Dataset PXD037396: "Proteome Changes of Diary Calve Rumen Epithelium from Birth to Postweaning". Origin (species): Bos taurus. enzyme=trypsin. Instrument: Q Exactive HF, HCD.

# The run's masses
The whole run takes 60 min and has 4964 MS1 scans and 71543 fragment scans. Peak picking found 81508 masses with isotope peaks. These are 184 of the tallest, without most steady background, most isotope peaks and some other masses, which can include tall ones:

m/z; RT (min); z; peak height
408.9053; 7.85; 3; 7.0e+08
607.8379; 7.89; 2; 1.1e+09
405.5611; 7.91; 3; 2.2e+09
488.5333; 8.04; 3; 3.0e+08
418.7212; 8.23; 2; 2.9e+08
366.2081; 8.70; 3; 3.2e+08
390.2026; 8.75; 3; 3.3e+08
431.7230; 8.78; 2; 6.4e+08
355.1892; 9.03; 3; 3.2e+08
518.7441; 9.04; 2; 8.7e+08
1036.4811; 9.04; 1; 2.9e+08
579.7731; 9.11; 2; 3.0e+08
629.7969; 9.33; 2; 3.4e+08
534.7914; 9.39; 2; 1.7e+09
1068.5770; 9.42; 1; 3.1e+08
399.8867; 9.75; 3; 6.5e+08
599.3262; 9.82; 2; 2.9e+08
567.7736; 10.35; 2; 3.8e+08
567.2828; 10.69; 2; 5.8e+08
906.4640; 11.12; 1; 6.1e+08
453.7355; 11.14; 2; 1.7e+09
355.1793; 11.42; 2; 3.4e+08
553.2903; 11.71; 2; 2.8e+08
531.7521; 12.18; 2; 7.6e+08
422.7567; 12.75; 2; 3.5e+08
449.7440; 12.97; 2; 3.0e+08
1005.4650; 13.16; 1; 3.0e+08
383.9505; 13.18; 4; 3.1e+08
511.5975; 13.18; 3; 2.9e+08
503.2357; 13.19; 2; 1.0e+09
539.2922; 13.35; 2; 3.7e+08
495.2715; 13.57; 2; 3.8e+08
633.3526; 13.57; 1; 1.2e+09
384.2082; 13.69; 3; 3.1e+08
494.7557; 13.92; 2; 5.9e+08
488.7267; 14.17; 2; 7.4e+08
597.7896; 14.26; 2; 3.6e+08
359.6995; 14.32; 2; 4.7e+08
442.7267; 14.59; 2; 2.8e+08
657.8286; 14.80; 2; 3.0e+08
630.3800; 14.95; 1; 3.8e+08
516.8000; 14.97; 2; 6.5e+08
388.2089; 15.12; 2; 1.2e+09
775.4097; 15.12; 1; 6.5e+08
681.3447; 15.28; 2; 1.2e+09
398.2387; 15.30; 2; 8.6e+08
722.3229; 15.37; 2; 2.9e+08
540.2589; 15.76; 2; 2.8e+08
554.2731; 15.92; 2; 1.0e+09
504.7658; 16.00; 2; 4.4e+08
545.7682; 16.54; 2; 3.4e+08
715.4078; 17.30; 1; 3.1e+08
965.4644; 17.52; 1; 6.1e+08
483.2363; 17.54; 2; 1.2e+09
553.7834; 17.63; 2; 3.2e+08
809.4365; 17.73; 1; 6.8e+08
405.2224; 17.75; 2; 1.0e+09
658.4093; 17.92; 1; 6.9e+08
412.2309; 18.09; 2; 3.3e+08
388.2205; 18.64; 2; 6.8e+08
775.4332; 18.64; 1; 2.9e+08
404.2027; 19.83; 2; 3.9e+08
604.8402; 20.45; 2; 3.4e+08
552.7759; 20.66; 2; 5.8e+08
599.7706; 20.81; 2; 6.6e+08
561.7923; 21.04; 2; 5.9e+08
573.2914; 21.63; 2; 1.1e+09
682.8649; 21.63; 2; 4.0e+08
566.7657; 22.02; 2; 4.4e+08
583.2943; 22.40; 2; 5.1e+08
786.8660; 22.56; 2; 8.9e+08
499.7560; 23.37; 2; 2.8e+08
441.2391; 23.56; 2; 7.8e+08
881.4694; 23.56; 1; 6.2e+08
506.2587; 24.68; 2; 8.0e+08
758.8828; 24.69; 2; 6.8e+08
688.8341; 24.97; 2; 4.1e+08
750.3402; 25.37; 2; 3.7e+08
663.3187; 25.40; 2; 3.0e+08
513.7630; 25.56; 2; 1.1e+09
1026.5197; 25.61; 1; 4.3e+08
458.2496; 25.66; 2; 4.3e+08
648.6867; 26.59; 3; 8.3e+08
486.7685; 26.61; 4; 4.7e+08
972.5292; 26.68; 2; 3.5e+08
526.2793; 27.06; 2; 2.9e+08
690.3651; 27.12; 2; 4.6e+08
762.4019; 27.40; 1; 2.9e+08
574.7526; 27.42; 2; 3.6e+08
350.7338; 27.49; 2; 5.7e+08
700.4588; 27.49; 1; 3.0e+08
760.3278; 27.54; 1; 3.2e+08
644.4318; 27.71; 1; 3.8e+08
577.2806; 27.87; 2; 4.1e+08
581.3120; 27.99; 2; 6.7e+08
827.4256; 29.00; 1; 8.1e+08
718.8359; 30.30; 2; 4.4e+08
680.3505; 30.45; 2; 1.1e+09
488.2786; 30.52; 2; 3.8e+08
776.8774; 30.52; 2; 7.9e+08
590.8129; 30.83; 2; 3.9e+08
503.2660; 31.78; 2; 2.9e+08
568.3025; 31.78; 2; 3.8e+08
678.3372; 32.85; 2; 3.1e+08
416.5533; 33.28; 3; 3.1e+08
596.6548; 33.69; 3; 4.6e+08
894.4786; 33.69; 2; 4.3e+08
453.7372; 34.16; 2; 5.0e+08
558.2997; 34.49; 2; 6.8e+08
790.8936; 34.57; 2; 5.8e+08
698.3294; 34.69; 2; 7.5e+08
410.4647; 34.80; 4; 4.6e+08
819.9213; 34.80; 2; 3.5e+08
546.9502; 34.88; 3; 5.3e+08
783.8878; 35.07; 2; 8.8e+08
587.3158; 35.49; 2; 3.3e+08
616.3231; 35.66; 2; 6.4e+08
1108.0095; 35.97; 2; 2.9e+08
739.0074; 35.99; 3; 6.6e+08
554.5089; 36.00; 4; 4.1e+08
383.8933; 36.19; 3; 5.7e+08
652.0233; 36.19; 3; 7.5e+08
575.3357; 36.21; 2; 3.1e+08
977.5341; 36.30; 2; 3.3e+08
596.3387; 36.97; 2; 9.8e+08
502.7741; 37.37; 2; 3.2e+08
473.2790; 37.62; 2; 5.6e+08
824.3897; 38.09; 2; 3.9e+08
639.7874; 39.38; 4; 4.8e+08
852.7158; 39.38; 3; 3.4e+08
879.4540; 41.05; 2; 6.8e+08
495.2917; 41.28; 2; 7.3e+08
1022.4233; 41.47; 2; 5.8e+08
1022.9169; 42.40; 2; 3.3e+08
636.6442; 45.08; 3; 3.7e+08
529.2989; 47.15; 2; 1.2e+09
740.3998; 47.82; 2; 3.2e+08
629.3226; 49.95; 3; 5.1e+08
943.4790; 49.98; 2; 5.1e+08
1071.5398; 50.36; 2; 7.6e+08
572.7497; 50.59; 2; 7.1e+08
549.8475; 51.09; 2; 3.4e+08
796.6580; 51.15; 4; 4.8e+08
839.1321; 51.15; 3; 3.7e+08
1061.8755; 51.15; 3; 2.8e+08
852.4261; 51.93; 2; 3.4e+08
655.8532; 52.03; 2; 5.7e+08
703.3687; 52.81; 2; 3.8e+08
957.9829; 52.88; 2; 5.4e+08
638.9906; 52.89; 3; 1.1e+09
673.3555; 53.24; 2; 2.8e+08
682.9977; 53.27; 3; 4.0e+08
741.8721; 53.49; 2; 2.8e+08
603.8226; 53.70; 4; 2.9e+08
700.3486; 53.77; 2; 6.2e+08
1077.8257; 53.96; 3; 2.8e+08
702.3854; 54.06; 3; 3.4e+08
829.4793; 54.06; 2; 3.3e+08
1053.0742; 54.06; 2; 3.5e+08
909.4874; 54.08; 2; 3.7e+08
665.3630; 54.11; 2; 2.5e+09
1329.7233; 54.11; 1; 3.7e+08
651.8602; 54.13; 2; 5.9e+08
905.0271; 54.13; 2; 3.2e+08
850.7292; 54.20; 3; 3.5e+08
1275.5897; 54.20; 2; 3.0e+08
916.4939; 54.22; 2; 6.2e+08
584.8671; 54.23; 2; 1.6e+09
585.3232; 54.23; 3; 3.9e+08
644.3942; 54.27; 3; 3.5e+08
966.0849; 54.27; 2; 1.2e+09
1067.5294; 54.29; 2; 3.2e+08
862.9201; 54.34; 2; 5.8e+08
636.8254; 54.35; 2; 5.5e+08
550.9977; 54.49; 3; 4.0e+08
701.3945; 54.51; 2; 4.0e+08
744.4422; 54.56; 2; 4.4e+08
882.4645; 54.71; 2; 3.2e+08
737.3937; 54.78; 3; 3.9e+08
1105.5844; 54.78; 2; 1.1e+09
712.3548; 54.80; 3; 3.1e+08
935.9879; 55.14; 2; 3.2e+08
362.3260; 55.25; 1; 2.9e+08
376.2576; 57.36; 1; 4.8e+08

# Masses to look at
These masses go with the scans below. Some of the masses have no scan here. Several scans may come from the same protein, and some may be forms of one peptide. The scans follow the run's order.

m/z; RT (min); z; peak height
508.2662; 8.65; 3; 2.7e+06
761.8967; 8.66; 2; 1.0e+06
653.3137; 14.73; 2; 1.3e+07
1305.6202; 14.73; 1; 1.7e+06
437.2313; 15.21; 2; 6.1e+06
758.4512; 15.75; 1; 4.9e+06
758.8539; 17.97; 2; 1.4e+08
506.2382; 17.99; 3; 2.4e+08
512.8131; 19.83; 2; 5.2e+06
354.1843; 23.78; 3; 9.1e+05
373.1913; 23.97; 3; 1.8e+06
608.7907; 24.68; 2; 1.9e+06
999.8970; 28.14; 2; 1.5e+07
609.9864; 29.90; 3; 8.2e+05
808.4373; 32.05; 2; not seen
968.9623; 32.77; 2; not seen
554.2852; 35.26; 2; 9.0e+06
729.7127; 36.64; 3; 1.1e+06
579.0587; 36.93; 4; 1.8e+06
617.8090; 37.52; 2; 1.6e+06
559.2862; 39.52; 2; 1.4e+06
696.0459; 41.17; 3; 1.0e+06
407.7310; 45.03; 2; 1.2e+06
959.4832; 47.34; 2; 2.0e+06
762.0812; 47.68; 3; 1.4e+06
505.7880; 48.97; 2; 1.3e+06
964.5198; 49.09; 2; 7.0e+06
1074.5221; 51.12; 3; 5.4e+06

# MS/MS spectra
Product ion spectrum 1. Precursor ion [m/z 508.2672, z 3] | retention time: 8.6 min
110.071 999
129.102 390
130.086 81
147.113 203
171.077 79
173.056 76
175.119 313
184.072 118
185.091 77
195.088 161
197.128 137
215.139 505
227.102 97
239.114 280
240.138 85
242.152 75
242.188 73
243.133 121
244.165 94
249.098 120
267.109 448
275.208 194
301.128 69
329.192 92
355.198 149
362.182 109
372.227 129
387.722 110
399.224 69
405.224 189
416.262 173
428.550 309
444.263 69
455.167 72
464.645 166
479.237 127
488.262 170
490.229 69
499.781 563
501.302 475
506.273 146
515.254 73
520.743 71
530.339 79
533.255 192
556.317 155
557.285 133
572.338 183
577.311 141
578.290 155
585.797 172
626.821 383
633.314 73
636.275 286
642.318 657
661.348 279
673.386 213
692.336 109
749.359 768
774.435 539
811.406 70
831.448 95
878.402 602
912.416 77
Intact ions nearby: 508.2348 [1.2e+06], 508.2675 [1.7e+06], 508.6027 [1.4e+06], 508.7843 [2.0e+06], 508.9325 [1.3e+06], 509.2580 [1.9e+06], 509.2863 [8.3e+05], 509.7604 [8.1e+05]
What it could be:
#1 HGPLTADGTTAPEKK	99%
Marked peaks: immonium H = 110.07 | b_8 = 749.36 | y_7 = 774.44 | y_4 = 501.30 | y_1-H2O = 129.10 | y_6 = 673.39 | y_1 = 147.11 | y_2 = 275.21 | b_4 = 405.22 | y_5 = 572.34 | b_5-H2O = 488.26 | b_2 = 195.09 | PEK internal = 355.20 | b_5 = 506.27 | b_6 = 577.31 | y_7^2 = 387.72 | b_7 = 692.34 | y_8 = 831.45 | y_1-NH3 = 130.09 | y_4-H2O^2 = 242.15

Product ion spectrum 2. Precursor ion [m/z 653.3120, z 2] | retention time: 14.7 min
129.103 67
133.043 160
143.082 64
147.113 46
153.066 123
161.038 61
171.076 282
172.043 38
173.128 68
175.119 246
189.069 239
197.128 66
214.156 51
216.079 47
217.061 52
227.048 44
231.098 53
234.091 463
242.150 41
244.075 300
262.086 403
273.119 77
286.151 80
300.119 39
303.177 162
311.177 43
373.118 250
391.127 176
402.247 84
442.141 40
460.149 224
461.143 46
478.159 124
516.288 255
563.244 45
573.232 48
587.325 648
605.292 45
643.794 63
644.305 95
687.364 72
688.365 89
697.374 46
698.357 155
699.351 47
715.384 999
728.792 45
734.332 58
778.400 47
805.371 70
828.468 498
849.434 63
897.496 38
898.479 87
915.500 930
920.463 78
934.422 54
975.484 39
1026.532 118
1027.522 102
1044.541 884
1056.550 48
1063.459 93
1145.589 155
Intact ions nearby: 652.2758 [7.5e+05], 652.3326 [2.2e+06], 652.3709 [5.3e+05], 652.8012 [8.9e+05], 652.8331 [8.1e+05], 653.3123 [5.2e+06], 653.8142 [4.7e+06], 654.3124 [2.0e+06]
What it could be:
#1 C(cam)TESLQANVQR	99%
Marked peaks: y_6 = 715.38 | y_8 = 915.50 | y_9 = 1044.54 | y_5 = 587.33 | y_7 = 828.47 | a_2 = 234.09 | b_2 = 262.09 | b_2-H2O = 244.08 | y_4 = 516.29 | b_3-H2O = 373.12 | y_1 = 175.12 | b_4-H2O = 460.15 | b_3 = 391.13 | y_2 = 303.18 | a_1 = 133.04 | y_10 = 1145.59 | y_6-NH3 = 698.36 | b_4 = 478.16 | y_9-H2O = 1026.53 | y_9-NH3 = 1027.52 | precursor-H2O^2 = 644.31 | y_8-NH3 = 898.48 | y_3 = 402.25 | y_2-NH3 = 286.15 | TE internal = 231.10 | b_5-H2O = 573.23 | y_8-H2O = 897.50
Likely interfering peptide: QLEEAEEEATR (2+), giving b_2 = 242.15 | y_5 = 605.29 | y_6 = 734.33 | y_7 = 805.37 | y_9 = 1063.46

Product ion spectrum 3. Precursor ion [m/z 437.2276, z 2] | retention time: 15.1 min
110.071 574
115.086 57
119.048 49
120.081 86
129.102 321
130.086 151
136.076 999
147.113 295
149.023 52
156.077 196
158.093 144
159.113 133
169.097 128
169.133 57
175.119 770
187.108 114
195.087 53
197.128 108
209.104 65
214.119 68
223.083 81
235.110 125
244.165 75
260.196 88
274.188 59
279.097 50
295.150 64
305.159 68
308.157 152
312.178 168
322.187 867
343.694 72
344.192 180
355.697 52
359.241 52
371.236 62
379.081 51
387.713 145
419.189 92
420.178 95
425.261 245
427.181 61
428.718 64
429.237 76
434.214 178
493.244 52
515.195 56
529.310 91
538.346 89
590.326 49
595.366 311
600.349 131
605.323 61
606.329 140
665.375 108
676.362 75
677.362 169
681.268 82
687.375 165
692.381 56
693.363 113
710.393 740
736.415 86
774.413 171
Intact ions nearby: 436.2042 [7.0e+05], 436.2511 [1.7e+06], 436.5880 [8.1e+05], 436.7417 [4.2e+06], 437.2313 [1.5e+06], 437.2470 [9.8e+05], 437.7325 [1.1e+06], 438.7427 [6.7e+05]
What it could be:
#1 C(pyrocam)KQDVLK	40%
Marked peaks: y_1-H2O = 129.10 | y_1 = 147.11 | y_1-NH3 = 130.09 | y_2 = 260.20 | precursor-NH3^2 = 428.72 | b_4 = 515.20

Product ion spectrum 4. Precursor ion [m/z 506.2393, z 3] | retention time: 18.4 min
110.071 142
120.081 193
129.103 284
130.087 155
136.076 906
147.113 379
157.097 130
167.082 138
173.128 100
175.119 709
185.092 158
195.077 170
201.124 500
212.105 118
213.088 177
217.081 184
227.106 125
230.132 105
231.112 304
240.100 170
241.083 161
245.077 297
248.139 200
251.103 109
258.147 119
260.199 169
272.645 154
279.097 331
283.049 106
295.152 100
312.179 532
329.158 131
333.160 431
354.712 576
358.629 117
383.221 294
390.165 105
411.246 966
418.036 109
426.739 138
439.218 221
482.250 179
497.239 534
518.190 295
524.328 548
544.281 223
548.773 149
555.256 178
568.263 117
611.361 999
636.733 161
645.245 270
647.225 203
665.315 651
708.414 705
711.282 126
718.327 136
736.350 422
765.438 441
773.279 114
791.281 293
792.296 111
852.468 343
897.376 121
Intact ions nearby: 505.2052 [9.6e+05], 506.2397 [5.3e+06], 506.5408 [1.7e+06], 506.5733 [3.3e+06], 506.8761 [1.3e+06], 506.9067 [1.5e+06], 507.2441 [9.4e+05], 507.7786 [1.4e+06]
What it could be:
#1 QEYDESGPSIVHR	99%
Marked peaks: y_5 = 611.36 | y_3 = 411.25 | immonium Y = 136.08 | y_1 = 175.12 | y_6 = 708.41 | y_6^2 = 354.71 | y_4 = 524.33 | y_2 = 312.18 | SI internal = 201.12 | y_7 = 765.44 | y_8 = 852.47 | YD internal = 279.10 | DE internal = 245.08 | b_4-H2O = 518.19 | y_7^2 = 383.22 | b_7-H2O = 791.28 | b_5-H2O = 647.23 | ES internal = 217.08 | y_9-H2O^2 = 482.25 | b_2-H2O = 240.10 | b_2-NH3 = 241.08 | PS internal = 185.09 | y_10^2 = 548.77 | immonium H = 110.07 | PS-H2O internal = 167.08 | y_8^2 = 426.74 | PS-CO internal = 157.10 | YD-CO internal = 251.10 | y_2-NH3 = 295.15 | SI-CO internal = 173.13

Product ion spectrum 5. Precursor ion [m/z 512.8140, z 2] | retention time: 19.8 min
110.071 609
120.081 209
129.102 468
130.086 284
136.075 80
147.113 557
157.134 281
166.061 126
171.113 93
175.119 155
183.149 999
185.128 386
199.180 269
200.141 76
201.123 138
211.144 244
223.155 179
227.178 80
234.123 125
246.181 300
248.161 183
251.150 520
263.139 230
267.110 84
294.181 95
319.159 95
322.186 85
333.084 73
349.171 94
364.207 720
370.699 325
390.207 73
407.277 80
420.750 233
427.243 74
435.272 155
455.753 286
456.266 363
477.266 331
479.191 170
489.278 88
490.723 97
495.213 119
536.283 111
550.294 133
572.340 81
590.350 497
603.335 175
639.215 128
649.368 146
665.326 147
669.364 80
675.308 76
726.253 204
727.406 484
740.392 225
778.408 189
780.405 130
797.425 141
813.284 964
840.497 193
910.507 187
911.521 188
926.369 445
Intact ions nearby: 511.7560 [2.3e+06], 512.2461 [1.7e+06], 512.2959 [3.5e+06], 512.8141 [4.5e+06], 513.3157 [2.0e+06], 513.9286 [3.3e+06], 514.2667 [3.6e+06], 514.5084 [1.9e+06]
What it could be:
#1 IALHLTQTK	99%
Marked peaks: y_6^2 = 364.21 | immonium H = 110.07 | y_1 = 147.11 | y_5 = 590.35 | y_6 = 727.41 | y_1-H2O = 129.10 | b_2 = 185.13 | y_8^2 = 456.27 | y_4 = 477.27 | y_1-NH3 = 130.09 | a_2 = 157.13 | y_7^2 = 420.75 | y_7 = 840.50 | y_8 = 911.52 | y_2 = 248.16 | b_4 = 435.27 | ALH internal = 322.19 | y_5-H2O = 572.34 | a_4 = 407.28

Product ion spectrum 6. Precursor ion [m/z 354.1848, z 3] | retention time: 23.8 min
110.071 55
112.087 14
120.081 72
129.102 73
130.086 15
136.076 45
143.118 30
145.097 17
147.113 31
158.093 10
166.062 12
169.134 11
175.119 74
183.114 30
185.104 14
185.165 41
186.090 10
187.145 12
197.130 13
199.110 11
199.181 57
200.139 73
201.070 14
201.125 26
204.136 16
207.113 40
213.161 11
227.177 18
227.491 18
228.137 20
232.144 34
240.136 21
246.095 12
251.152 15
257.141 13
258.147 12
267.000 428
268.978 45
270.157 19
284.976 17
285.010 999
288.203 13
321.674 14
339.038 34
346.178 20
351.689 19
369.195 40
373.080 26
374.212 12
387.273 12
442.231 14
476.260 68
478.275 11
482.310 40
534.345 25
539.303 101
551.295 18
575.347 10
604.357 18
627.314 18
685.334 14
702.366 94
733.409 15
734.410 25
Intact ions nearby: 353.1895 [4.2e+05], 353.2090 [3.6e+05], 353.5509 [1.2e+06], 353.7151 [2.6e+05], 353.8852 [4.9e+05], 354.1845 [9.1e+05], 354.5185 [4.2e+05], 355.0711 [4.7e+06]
What it could be:
#1 MNLYGLHGR	98%
Marked peaks: y_5 = 539.30 | y_6 = 702.37 | y_1 = 175.12 | immonium H = 110.07 | immonium Y = 136.08 | y_3 = 369.20 | y_2 = 232.14 | y_5^2 = 270.16 | y_6^2 = 351.69 | y_3^2 = 185.10 | y_6-NH3 = 685.33 | immonium R-NH3 = 112.09 | b_2 = 246.10 | y_1-NH3 = 158.09

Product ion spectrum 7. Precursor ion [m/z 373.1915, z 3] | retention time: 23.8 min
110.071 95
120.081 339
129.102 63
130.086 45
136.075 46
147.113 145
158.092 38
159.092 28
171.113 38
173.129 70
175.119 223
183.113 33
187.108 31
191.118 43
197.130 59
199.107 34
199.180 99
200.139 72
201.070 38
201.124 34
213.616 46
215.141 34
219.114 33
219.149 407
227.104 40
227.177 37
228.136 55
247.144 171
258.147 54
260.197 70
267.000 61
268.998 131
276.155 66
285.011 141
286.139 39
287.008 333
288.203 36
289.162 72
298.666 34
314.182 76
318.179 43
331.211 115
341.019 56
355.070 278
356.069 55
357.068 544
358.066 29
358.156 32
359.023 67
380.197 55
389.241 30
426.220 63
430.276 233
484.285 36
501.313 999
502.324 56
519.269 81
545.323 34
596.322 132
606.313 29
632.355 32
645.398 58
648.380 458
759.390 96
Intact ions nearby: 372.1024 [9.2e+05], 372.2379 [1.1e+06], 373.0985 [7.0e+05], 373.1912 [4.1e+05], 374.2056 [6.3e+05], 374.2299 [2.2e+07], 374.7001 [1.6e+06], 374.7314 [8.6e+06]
What it could be:
#1 MNLYGLHGGR	90%
Marked peaks: y_1 = 175.12 | y_6 = 596.32 | y_7 = 759.39 | immonium H = 110.07 | y_3 = 289.16 | y_4 = 426.22 | y_7^2 = 380.20 | immonium Y = 136.08 | y_4^2 = 213.62 | y_1-NH3 = 158.09 | y_6^2 = 298.67

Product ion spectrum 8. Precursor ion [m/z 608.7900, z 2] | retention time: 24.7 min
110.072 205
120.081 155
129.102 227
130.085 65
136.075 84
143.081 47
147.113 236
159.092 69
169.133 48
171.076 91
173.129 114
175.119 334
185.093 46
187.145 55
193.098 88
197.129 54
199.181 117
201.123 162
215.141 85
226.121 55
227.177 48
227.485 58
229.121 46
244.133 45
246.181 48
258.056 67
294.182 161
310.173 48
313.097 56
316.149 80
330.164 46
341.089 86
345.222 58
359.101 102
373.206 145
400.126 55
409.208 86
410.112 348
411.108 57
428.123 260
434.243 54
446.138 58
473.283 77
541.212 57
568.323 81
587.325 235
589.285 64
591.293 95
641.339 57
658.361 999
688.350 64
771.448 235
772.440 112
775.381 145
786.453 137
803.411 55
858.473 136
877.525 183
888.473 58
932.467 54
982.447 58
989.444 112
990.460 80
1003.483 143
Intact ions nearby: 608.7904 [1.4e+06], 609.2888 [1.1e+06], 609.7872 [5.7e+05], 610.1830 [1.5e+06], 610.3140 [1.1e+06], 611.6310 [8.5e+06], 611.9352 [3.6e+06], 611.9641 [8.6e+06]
What it could be:
#1 C(cam)N(-nh3)TSIANQAVR	75%
Marked peaks: y_6 = 658.36 | y_1 = 175.12 | b_4-H2O = 428.12 | y_5 = 587.33 | y_7 = 771.45 | TSIA internal = 373.21 | y_8 = 858.47 | b_3 = 359.10 | b_3-H2O = 341.09 | y_4 = 473.28 | b_2 = 258.06 | y_3 = 345.22 | b_4 = 446.14 | y_6-NH3 = 641.34 | b_5-H2O = 541.21

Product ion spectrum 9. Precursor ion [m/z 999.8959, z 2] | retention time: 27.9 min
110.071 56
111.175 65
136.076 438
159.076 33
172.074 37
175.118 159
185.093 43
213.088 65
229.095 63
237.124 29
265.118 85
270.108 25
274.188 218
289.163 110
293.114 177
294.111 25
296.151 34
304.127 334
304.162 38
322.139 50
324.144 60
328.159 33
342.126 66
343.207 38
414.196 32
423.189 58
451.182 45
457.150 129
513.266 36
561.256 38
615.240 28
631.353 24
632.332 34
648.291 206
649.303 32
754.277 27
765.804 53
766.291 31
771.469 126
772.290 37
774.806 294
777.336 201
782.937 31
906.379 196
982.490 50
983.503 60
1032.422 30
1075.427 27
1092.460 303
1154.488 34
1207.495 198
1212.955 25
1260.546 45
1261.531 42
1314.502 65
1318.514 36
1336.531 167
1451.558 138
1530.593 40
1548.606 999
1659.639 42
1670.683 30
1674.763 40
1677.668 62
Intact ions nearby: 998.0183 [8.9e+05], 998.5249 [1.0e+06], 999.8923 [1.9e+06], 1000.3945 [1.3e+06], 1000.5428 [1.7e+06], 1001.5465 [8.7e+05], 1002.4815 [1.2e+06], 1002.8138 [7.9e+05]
What it could be:
#1 GTYEPDEDWEESQEER	99%
Marked peaks: y_12 = 1548.61 | immonium Y = 136.08 | b_3-H2O = 304.13 | y_8 = 1092.46 | y_12^2 = 774.81 | y_5 = 648.29 | y_6 = 777.34 | y_9 = 1207.50 | y_7 = 906.38 | YE internal = 293.11 | y_10 = 1336.53 | y_1 = 175.12 | y_11 = 1451.56 | TY internal = 265.12 | PD internal = 213.09 | y_13 = 1677.67 | a_4 = 423.19 | y_12-H2O^2 = 765.80 | b_3 = 322.14 | b_4 = 451.18 | PD-CO internal = 185.09 | y_13-H2O = 1659.64 | y_12-H2O = 1530.59 | y_2 = 304.16 | y_4 = 561.26 | y_10-H2O = 1318.51 | b_2 = 159.08 | y_12-NH3^2 = 766.29 | TY-CO internal = 237.12 | y_8-NH3 = 1075.43

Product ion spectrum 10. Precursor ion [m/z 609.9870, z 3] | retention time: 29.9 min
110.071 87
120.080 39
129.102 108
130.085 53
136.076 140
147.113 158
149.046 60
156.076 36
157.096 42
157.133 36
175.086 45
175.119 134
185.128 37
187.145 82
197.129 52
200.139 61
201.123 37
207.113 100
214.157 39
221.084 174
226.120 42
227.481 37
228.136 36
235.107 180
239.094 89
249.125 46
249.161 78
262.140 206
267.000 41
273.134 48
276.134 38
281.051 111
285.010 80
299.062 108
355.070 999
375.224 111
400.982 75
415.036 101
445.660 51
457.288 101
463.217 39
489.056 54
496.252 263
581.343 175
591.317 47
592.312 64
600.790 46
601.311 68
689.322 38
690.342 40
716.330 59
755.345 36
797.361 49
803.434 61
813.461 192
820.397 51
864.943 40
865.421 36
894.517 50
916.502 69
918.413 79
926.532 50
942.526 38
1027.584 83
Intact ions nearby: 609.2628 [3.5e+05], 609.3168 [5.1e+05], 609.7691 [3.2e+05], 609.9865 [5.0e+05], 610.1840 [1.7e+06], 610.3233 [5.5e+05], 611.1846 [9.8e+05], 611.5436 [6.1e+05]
What it could be:
#1 VGGEETEVTIGGLEPGRK	90%
Marked peaks: y_8 = 813.46 | y_1 = 147.11 | a_2 = 129.10 | y_4 = 457.29 | y_10 = 1027.58 | y_1-NH3 = 130.09 | y_9 = 926.53 | b_2 = 157.10 | y_17^2 = 864.94

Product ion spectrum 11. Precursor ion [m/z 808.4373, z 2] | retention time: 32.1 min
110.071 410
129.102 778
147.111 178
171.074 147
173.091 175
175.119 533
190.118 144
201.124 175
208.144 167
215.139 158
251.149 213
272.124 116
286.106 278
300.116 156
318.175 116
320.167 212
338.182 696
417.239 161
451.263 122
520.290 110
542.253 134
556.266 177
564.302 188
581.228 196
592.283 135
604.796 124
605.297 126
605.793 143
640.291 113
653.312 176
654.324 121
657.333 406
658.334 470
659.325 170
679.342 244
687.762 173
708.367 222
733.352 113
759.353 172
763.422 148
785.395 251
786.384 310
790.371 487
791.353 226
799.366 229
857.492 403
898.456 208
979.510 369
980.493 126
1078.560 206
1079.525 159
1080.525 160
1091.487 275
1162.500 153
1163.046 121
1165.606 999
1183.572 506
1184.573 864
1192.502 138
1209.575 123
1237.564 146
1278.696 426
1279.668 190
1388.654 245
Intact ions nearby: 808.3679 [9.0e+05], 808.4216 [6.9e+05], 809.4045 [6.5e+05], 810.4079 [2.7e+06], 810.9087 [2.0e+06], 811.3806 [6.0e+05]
What it could be:
#1 LSHLSVTDVTTSSLR	99%
Marked peaks: y_11 = 1165.61 | b_3 = 338.18 | y_1 = 175.12 | y_12 = 1278.70 | immonium H = 110.07 | y_9 = 979.51 | y_13^2 = 708.37 | b_3-H2O = 320.17 | y_10 = 1078.56 | b_2 = 201.12 | y_7 = 763.42 | b_4 = 451.26 | b_5-H2O = 520.29

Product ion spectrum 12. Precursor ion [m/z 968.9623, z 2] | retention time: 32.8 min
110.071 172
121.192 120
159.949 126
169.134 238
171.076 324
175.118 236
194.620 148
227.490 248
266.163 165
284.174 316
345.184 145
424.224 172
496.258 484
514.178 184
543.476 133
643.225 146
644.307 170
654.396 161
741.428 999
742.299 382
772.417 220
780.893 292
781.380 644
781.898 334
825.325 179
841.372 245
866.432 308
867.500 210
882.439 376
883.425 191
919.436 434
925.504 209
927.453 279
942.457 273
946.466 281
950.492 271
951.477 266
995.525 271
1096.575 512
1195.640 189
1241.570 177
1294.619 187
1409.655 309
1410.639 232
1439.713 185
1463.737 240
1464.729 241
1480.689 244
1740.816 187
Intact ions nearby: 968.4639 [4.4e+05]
What it could be:
#1 VPGDEDEVTISGLEPDHK	99%
Marked peaks: y_10 = 1096.58 | y_4 = 496.26 | y_17^2 = 919.44 | b_7 = 742.30 | y_8 = 882.44 | y_2 = 284.17 | y_9 = 995.53 | b_8 = 841.37 | a_2 = 169.13 | y_11 = 1195.64 | y_16 = 1740.82 | b_13-H2O = 1294.62 | y_13 = 1439.71 | immonium H = 110.07 | y_2-H2O = 266.16 | PGDEDE internal = 643.23

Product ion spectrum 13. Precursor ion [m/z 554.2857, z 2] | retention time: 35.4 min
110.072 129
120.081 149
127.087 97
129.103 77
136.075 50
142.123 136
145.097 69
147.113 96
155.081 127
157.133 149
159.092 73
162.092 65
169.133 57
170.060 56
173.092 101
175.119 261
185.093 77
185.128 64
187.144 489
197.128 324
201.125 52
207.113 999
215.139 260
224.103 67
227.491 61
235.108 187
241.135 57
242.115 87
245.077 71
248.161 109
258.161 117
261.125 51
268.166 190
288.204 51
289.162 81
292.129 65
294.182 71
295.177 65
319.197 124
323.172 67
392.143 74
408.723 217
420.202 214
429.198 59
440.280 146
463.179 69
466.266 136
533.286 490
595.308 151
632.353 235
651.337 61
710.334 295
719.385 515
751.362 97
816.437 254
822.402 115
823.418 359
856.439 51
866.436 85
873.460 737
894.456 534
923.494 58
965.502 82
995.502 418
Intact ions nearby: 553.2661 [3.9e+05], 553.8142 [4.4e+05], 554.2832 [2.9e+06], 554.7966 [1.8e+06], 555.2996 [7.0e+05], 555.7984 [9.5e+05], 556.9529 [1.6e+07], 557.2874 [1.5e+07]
What it could be:
#1 SFGPSVIMNR	99%
Marked peaks: a_2 = 207.11 | y_8 = 873.46 | y_6 = 719.39 | y_4 = 533.29 | y_1 = 175.12 | y_7 = 816.44 | y_5 = 632.35 | y_7^2 = 408.72 | y_3 = 420.20 | b_2 = 235.11 | immonium F = 120.08 | GP internal = 155.08 | GP-CO internal = 127.09 | GPS internal = 242.12 | y_2 = 289.16 | PS internal = 185.09 | GPS-H2O internal = 224.10 | b_3 = 292.13 | y_8-NH3 = 856.44

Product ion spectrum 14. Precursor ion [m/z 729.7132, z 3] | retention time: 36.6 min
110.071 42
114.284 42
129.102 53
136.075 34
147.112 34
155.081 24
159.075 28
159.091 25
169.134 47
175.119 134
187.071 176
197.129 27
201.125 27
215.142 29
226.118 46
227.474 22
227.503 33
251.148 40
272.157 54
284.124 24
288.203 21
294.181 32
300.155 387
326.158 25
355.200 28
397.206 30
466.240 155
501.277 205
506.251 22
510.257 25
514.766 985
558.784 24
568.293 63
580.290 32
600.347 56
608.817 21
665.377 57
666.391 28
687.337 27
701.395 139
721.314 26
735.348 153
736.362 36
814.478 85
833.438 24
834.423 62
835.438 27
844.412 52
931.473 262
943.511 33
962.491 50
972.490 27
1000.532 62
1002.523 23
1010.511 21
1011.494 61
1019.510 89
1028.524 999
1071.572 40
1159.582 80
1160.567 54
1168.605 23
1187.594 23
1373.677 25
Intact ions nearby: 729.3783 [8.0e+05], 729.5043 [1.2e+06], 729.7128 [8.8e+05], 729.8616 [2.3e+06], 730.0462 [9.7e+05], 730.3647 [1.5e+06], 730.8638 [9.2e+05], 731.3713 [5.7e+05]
What it could be:
#1 WRPQPPAEGPAGELTVPGTAR	99%
Marked peaks: y_5 = 501.28 | b_14-NH3^2 = 735.35 | y_7 = 701.40 | y_1 = 175.12 | b_9 = 1019.51 | y_8 = 814.48 | b_4 = 568.29 | y_10 = 1000.53 | y_6 = 600.35 | b_8 = 962.49 | GPA internal = 226.12 | y_5^2 = 251.15 | y_11 = 1071.57 | y_9 = 943.51 | TVPG internal = 355.20 | b_13^2 = 687.34 | b_13 = 1373.68 | b_9^2 = 510.26 | immonium W = 159.09 | b_2-NH3 = 326.16 | b_10^2 = 558.78 | b_7 = 833.44 | EGP internal = 284.12 | b_11 = 1187.59
Likely interfering peptide: GEIMPPVGFNQNR (2+), giving b_2 = 187.07 | b_3 = 300.16 | y_7 = 834.42 | y_8 = 931.47 | y_9 = 1028.52

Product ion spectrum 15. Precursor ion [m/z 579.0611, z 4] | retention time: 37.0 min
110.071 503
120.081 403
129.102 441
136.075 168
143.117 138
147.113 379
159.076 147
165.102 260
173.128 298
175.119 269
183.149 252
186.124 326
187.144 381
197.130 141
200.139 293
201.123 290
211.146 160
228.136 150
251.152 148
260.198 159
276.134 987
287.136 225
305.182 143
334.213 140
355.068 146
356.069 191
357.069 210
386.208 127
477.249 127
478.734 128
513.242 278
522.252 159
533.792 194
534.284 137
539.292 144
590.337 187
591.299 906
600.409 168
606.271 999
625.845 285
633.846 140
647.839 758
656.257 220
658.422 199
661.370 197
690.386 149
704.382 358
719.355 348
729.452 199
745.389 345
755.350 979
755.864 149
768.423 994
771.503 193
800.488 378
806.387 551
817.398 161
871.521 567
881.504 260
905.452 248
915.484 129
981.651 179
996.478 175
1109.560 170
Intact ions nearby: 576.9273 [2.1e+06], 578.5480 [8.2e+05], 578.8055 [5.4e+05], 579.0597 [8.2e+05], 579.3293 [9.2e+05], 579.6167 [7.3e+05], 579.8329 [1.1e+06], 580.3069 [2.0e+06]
What it could be:
#1 GKAEAADLRPGDIIVSIN(deam)GESAK as its M+1 isotope	90%
Marked peaks: y_6 = 606.27 | b_12^2 = 591.30 | b_13^2 = 647.84 | y_8 = 806.39 | y_1-H2O = 129.10 | b_3-H2O^2 = 120.08 | y_1 = 147.11 | b_14^2 = 704.38 | y_7 = 719.36 | b_2 = 186.12 | y_2-H2O = 200.14 | y_2-NH3 = 201.12 | y_9 = 905.45 | y_3 = 305.18

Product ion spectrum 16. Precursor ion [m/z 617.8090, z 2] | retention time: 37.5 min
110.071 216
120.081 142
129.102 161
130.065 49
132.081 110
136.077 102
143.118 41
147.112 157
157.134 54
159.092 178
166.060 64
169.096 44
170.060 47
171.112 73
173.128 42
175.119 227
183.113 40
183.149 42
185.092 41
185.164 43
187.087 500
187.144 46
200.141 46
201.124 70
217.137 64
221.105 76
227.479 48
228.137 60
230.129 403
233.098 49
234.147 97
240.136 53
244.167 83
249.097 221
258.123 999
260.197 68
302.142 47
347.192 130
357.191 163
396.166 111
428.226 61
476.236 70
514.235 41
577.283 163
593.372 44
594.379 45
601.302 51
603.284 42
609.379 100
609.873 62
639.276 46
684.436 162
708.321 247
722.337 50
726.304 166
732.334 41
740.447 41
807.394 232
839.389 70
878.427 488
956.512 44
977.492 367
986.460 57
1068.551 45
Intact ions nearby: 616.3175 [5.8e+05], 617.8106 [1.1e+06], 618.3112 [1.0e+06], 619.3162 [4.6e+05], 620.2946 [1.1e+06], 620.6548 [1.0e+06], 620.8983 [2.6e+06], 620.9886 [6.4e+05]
What it could be:
#1 AWVAVMTEAEK	99%
Marked peaks: b_2 = 258.12 | y_8 = 878.43 | a_2 = 230.13 | y_9 = 977.49 | y_6 = 708.32 | y_7 = 807.39 | immonium W = 159.09 | b_3 = 357.19 | y_5 = 577.28 | y_1-H2O = 129.10 | y_1 = 147.11 | y_3 = 347.19 | VA internal = 171.11 | y_4 = 476.24 | b_4 = 428.23 | VA-CO internal = 143.12

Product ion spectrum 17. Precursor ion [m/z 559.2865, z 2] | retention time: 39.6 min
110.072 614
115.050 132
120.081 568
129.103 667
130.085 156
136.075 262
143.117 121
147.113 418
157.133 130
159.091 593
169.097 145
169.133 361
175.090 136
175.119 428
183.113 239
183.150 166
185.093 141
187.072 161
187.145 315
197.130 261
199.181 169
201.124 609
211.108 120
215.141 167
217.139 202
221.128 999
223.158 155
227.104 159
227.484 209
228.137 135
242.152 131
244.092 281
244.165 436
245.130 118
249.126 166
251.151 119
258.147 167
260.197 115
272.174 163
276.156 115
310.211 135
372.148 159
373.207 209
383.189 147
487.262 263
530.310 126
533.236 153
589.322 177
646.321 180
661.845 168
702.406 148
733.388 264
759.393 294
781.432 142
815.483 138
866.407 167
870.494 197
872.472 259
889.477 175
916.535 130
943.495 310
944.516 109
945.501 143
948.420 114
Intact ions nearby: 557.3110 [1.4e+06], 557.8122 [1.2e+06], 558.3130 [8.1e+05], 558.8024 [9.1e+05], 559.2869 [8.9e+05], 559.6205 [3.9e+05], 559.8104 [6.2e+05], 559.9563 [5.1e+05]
What it could be:
#1 ATWLLC(cam)PEK	99%
Marked peaks: y_1-H2O = 129.10 | immonium W = 159.09 | y_1 = 147.11 | y_6 = 759.39 | y_3 = 373.21 | y_5 = 646.32 | y_2-H2O = 258.15 | y_1-NH3 = 130.09 | y_4 = 533.24 | y_7 = 945.50 | y_2 = 276.16

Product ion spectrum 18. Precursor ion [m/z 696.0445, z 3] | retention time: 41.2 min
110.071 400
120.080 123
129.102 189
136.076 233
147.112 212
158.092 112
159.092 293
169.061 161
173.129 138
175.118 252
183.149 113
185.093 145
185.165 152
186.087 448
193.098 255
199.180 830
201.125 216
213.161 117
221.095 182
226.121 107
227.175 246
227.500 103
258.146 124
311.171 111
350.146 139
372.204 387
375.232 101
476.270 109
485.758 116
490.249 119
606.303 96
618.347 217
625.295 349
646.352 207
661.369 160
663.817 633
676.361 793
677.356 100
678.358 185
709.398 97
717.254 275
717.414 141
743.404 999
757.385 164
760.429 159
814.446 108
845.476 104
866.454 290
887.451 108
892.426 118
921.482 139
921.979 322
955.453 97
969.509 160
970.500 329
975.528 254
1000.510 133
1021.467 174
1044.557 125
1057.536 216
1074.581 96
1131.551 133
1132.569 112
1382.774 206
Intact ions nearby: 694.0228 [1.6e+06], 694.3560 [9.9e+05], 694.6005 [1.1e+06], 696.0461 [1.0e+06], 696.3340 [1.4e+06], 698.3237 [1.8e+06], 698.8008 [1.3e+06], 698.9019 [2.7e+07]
What it could be:
#1 LIQPDHPQIAQQVAASLEK	99%
Marked peaks: a_2 = 199.18 | b_12-H2O^2 = 676.36 | immonium H = 110.07 | b_18^2 = 970.50 | y_17-NH3^2 = 921.98 | y_16^2 = 866.45 | b_2 = 227.18 | y_6 = 618.35 | y_1 = 147.11 | y_13 = 1382.77 | y_1-H2O = 129.10 | y_14^2 = 760.43 | y_7 = 717.41 | y_17-H2O^2 = 921.48 | PDH internal = 350.15 | y_10 = 1044.56 | y_2-H2O = 258.15 | y_4 = 476.27 | y_8 = 845.48

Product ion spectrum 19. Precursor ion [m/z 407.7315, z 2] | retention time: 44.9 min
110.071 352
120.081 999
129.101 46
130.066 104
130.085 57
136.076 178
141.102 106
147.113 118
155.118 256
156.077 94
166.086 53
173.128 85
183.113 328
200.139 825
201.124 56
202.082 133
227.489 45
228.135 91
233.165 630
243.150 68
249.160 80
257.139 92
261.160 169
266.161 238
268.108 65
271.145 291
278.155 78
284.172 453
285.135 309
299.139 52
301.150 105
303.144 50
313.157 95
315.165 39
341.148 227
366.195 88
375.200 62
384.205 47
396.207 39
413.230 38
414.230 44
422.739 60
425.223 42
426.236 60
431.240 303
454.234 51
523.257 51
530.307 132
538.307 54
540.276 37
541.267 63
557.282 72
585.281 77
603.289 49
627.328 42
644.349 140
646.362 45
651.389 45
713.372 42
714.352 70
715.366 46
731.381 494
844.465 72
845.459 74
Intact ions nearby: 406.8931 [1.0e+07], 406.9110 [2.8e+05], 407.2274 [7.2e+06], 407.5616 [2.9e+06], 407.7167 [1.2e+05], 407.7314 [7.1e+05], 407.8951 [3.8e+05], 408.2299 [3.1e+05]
What it could be: unknown

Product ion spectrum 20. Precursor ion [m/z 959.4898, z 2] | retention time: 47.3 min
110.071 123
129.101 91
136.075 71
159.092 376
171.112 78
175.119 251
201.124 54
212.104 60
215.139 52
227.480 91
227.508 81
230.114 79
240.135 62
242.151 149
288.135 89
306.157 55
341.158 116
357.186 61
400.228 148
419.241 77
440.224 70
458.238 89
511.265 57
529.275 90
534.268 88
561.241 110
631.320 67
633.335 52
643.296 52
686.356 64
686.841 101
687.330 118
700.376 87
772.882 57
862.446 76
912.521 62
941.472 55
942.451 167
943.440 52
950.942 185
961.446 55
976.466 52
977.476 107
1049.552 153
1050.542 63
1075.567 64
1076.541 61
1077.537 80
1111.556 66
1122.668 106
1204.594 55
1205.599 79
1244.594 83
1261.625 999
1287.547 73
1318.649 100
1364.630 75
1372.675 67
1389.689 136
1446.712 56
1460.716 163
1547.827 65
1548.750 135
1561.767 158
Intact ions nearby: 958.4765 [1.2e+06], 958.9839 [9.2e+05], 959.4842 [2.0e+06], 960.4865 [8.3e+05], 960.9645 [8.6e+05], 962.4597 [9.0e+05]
What it could be:
#1 VAWTAQPDTFTHFQLR	99%
Marked peaks: y_10 = 1261.63 | immonium W = 159.09 | y_1 = 175.12 | y_12 = 1460.72 | y_13 = 1561.77 | y_8 = 1049.55 | y_11 = 1389.69 | immonium H = 110.07 | y_11-NH3^2 = 686.84 | b_5 = 529.28 | WT internal = 288.14 | b_4 = 458.24 | y_5 = 700.38 | y_10-NH3 = 1244.59 | b_2 = 171.11 | b_4-H2O = 440.22 | y_10^2 = 631.32 | y_11-NH3 = 1372.68 | b_3 = 357.19 | b_5-H2O = 511.27 | y_13-NH3^2 = 772.88
Likely interfering peptide: LQQTQNQVDEVVDIMR (2+), giving y_2 = 306.16 | y_3 = 419.24 | y_4 = 534.27 | y_5 = 633.34 | y_8 = 976.47

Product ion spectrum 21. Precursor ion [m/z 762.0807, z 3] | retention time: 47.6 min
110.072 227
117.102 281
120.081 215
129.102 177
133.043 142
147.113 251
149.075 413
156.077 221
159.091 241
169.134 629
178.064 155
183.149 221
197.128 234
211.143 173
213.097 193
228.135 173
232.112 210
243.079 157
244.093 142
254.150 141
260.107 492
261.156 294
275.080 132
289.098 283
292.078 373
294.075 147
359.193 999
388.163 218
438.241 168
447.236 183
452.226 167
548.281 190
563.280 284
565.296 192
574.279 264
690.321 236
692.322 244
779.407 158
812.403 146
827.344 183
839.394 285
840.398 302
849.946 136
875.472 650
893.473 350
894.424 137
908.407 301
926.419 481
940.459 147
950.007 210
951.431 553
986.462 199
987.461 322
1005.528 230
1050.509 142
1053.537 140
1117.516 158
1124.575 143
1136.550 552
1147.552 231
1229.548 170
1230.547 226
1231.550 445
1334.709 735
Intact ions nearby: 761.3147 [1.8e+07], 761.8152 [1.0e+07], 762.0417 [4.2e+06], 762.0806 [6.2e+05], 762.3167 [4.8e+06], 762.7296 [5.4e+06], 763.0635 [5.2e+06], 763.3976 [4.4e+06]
What it could be:
#1 QASLSPAGDSAVLVLPPPPSPGAR	60%
Marked peaks: y_9 = 875.47 | y_9^2 = 438.24

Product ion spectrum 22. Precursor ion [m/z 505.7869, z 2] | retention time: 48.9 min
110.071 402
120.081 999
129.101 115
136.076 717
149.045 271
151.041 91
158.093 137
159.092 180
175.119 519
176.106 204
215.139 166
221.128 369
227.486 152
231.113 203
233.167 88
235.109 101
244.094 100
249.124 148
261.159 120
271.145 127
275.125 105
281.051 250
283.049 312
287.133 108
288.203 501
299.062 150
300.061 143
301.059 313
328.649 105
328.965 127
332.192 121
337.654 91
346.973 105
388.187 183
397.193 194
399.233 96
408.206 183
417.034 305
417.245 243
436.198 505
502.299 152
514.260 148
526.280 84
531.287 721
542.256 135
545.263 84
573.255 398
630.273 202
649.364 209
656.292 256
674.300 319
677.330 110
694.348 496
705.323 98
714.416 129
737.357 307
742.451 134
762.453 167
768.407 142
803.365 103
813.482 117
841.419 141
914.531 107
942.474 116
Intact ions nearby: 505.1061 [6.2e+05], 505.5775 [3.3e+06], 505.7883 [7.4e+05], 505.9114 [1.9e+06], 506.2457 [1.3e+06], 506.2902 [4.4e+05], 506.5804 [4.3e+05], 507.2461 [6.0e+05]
What it could be:
#1 FTLFGIANK	99%
Marked peaks: immonium F = 120.08 | a_2 = 221.13 | y_6 = 649.36 | b_2-H2O = 231.11 | y_7 = 762.45 | y_5 = 502.30 | b_2 = 249.12 | y_3 = 332.19 | y_2 = 261.16 | y_1-H2O = 129.10

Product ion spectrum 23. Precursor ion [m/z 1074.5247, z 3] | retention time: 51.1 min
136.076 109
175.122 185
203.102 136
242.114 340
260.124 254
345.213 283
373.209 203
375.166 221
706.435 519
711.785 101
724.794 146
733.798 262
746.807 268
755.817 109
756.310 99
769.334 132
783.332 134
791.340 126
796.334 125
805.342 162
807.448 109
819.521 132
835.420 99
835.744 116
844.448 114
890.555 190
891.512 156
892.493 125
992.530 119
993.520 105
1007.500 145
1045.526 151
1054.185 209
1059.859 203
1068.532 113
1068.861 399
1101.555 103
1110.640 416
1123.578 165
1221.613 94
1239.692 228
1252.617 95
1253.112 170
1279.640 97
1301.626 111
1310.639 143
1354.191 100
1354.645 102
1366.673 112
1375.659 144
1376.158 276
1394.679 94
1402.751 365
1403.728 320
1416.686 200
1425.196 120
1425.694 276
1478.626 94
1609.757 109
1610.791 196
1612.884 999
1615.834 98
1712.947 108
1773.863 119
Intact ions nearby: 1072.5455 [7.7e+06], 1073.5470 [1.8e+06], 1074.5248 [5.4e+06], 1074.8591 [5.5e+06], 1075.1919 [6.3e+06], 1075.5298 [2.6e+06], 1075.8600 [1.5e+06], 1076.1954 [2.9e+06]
What it could be:
#1 TTGIVMDSGDGVTHTVPIYEGYALPHAILR with a calcium ion in place of two protons (+37.947 Da) (unlocalised)	40%
Marked peaks: y_14 = 1612.88 | y_6 = 706.44 | y_10 = 1110.64 | precursor-NH3^3 = 1068.86 | y_12 = 1402.75 | b_3-H2O = 242.11 | y_6-NH3^2 = 345.21 | y_25^2 iso1 = 1376.16 | y_26^2 iso1 = 1425.69 | b_15-H2O^2 = 746.81 | b_3 = 260.12 | y_11 = 1239.69 | b_4 = 373.21 | y_26-NH3^2 = 1416.69 | y_8 = 890.56 | y_1 = 175.12 | y_23^2 iso1 = 1253.11 | b_16^2 = 805.34 | y_25^2 = 1375.66 | b_2 = 203.10 | y_7 = 819.52 | b_16-H2O^2 = 796.33 | y_26^2 = 1425.20 | precursor-H2O^3 = 1068.53 | y_24-NH3^2 = 1301.63 | immonium Y = 136.08 | b_15^2 = 755.82 | y_23^2 = 1252.62

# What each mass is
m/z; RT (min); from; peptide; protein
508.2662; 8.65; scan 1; HGPLTADGTTAPEKK; TNXB
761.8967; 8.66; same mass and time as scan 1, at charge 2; HGPLTADGTTAPEKK; TNXB
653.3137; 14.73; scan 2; C(cam)TESLQANVQR; RPL13
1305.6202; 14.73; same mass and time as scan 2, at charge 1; C(cam)TESLQANVQR; RPL13
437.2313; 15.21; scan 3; C(pyrocam)KQDVLK (only a guess); PACSIN2, if the peptide is right
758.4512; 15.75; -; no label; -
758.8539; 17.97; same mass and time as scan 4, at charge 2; QEYDESGPSIVHR; ACTG1 (or a close relative)
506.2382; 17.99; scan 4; QEYDESGPSIVHR; ACTG1 (or a close relative)
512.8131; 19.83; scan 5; IALHLTQTK; RBP2
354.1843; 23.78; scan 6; MNLYGLHGR; TNXB
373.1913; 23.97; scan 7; MNLYGLHGGR; TNXB
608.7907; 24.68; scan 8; C(cam)N(-nh3)TSIANQAVR (uncertain); PDLIM2, if the peptide is right
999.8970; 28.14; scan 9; GTYEPDEDWEESQEER; AQP5
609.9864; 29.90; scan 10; VGGEETEVTIGGLEPGRK; TNXB
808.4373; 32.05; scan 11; LSHLSVTDVTTSSLR; TNXB
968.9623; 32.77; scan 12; VPGDEDEVTISGLEPDHK; TNXB
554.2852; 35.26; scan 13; SFGPSVIMNR; AQP5
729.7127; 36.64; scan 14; WRPQPPAEGPAGELTVPGTAR; TNXB
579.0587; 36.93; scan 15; GKAEAADLRPGDIIVSIN(deam)GESAK as its M+1 isotope; PDLIM2
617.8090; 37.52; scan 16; AWVAVMTEAEK; PACSIN2
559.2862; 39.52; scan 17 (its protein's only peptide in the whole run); ATWLLC(cam)PEK; RUSF1 (rests on one peptide)
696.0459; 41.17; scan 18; LIQPDHPQIAQQVAASLEK; HERC4
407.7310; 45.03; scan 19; no label; -
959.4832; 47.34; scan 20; VAWTAQPDTFTHFQLR; TNXB
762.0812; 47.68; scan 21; QASLSPAGDSAVLVLPPPPSPGAR (uncertain); PDLIM2, if the peptide is right
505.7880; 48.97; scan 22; FTLFGIANK; TNXB
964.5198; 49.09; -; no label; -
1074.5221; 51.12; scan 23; TTGIVMDSGDGVTHTVPIYEGYALPHAILR with a calcium ion in place of two protons (+37.947 Da) (unlocalised) (only a guess); ACTG1 (or a close relative), if the peptide is right

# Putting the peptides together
- Scans 1, 6, 7, 10, 11, 12, 14, 20 and 22: 9 peptides of Tenascin XB (TNXB, A0AAA9RSG2). These scans cover residues 1116-1136, 1224-1239, 1469-1477, 1480-1494, 1571-1579, 2419-2436, 2681-2690, 3005-3022 and 3788-3802 of its 4372 residues.
- Scans 9 and 13: 2 peptides of Aquaporin-5 (AQP5, F1N5Z0). These scans cover residues 313-322 and 365-380 of its 389 residues.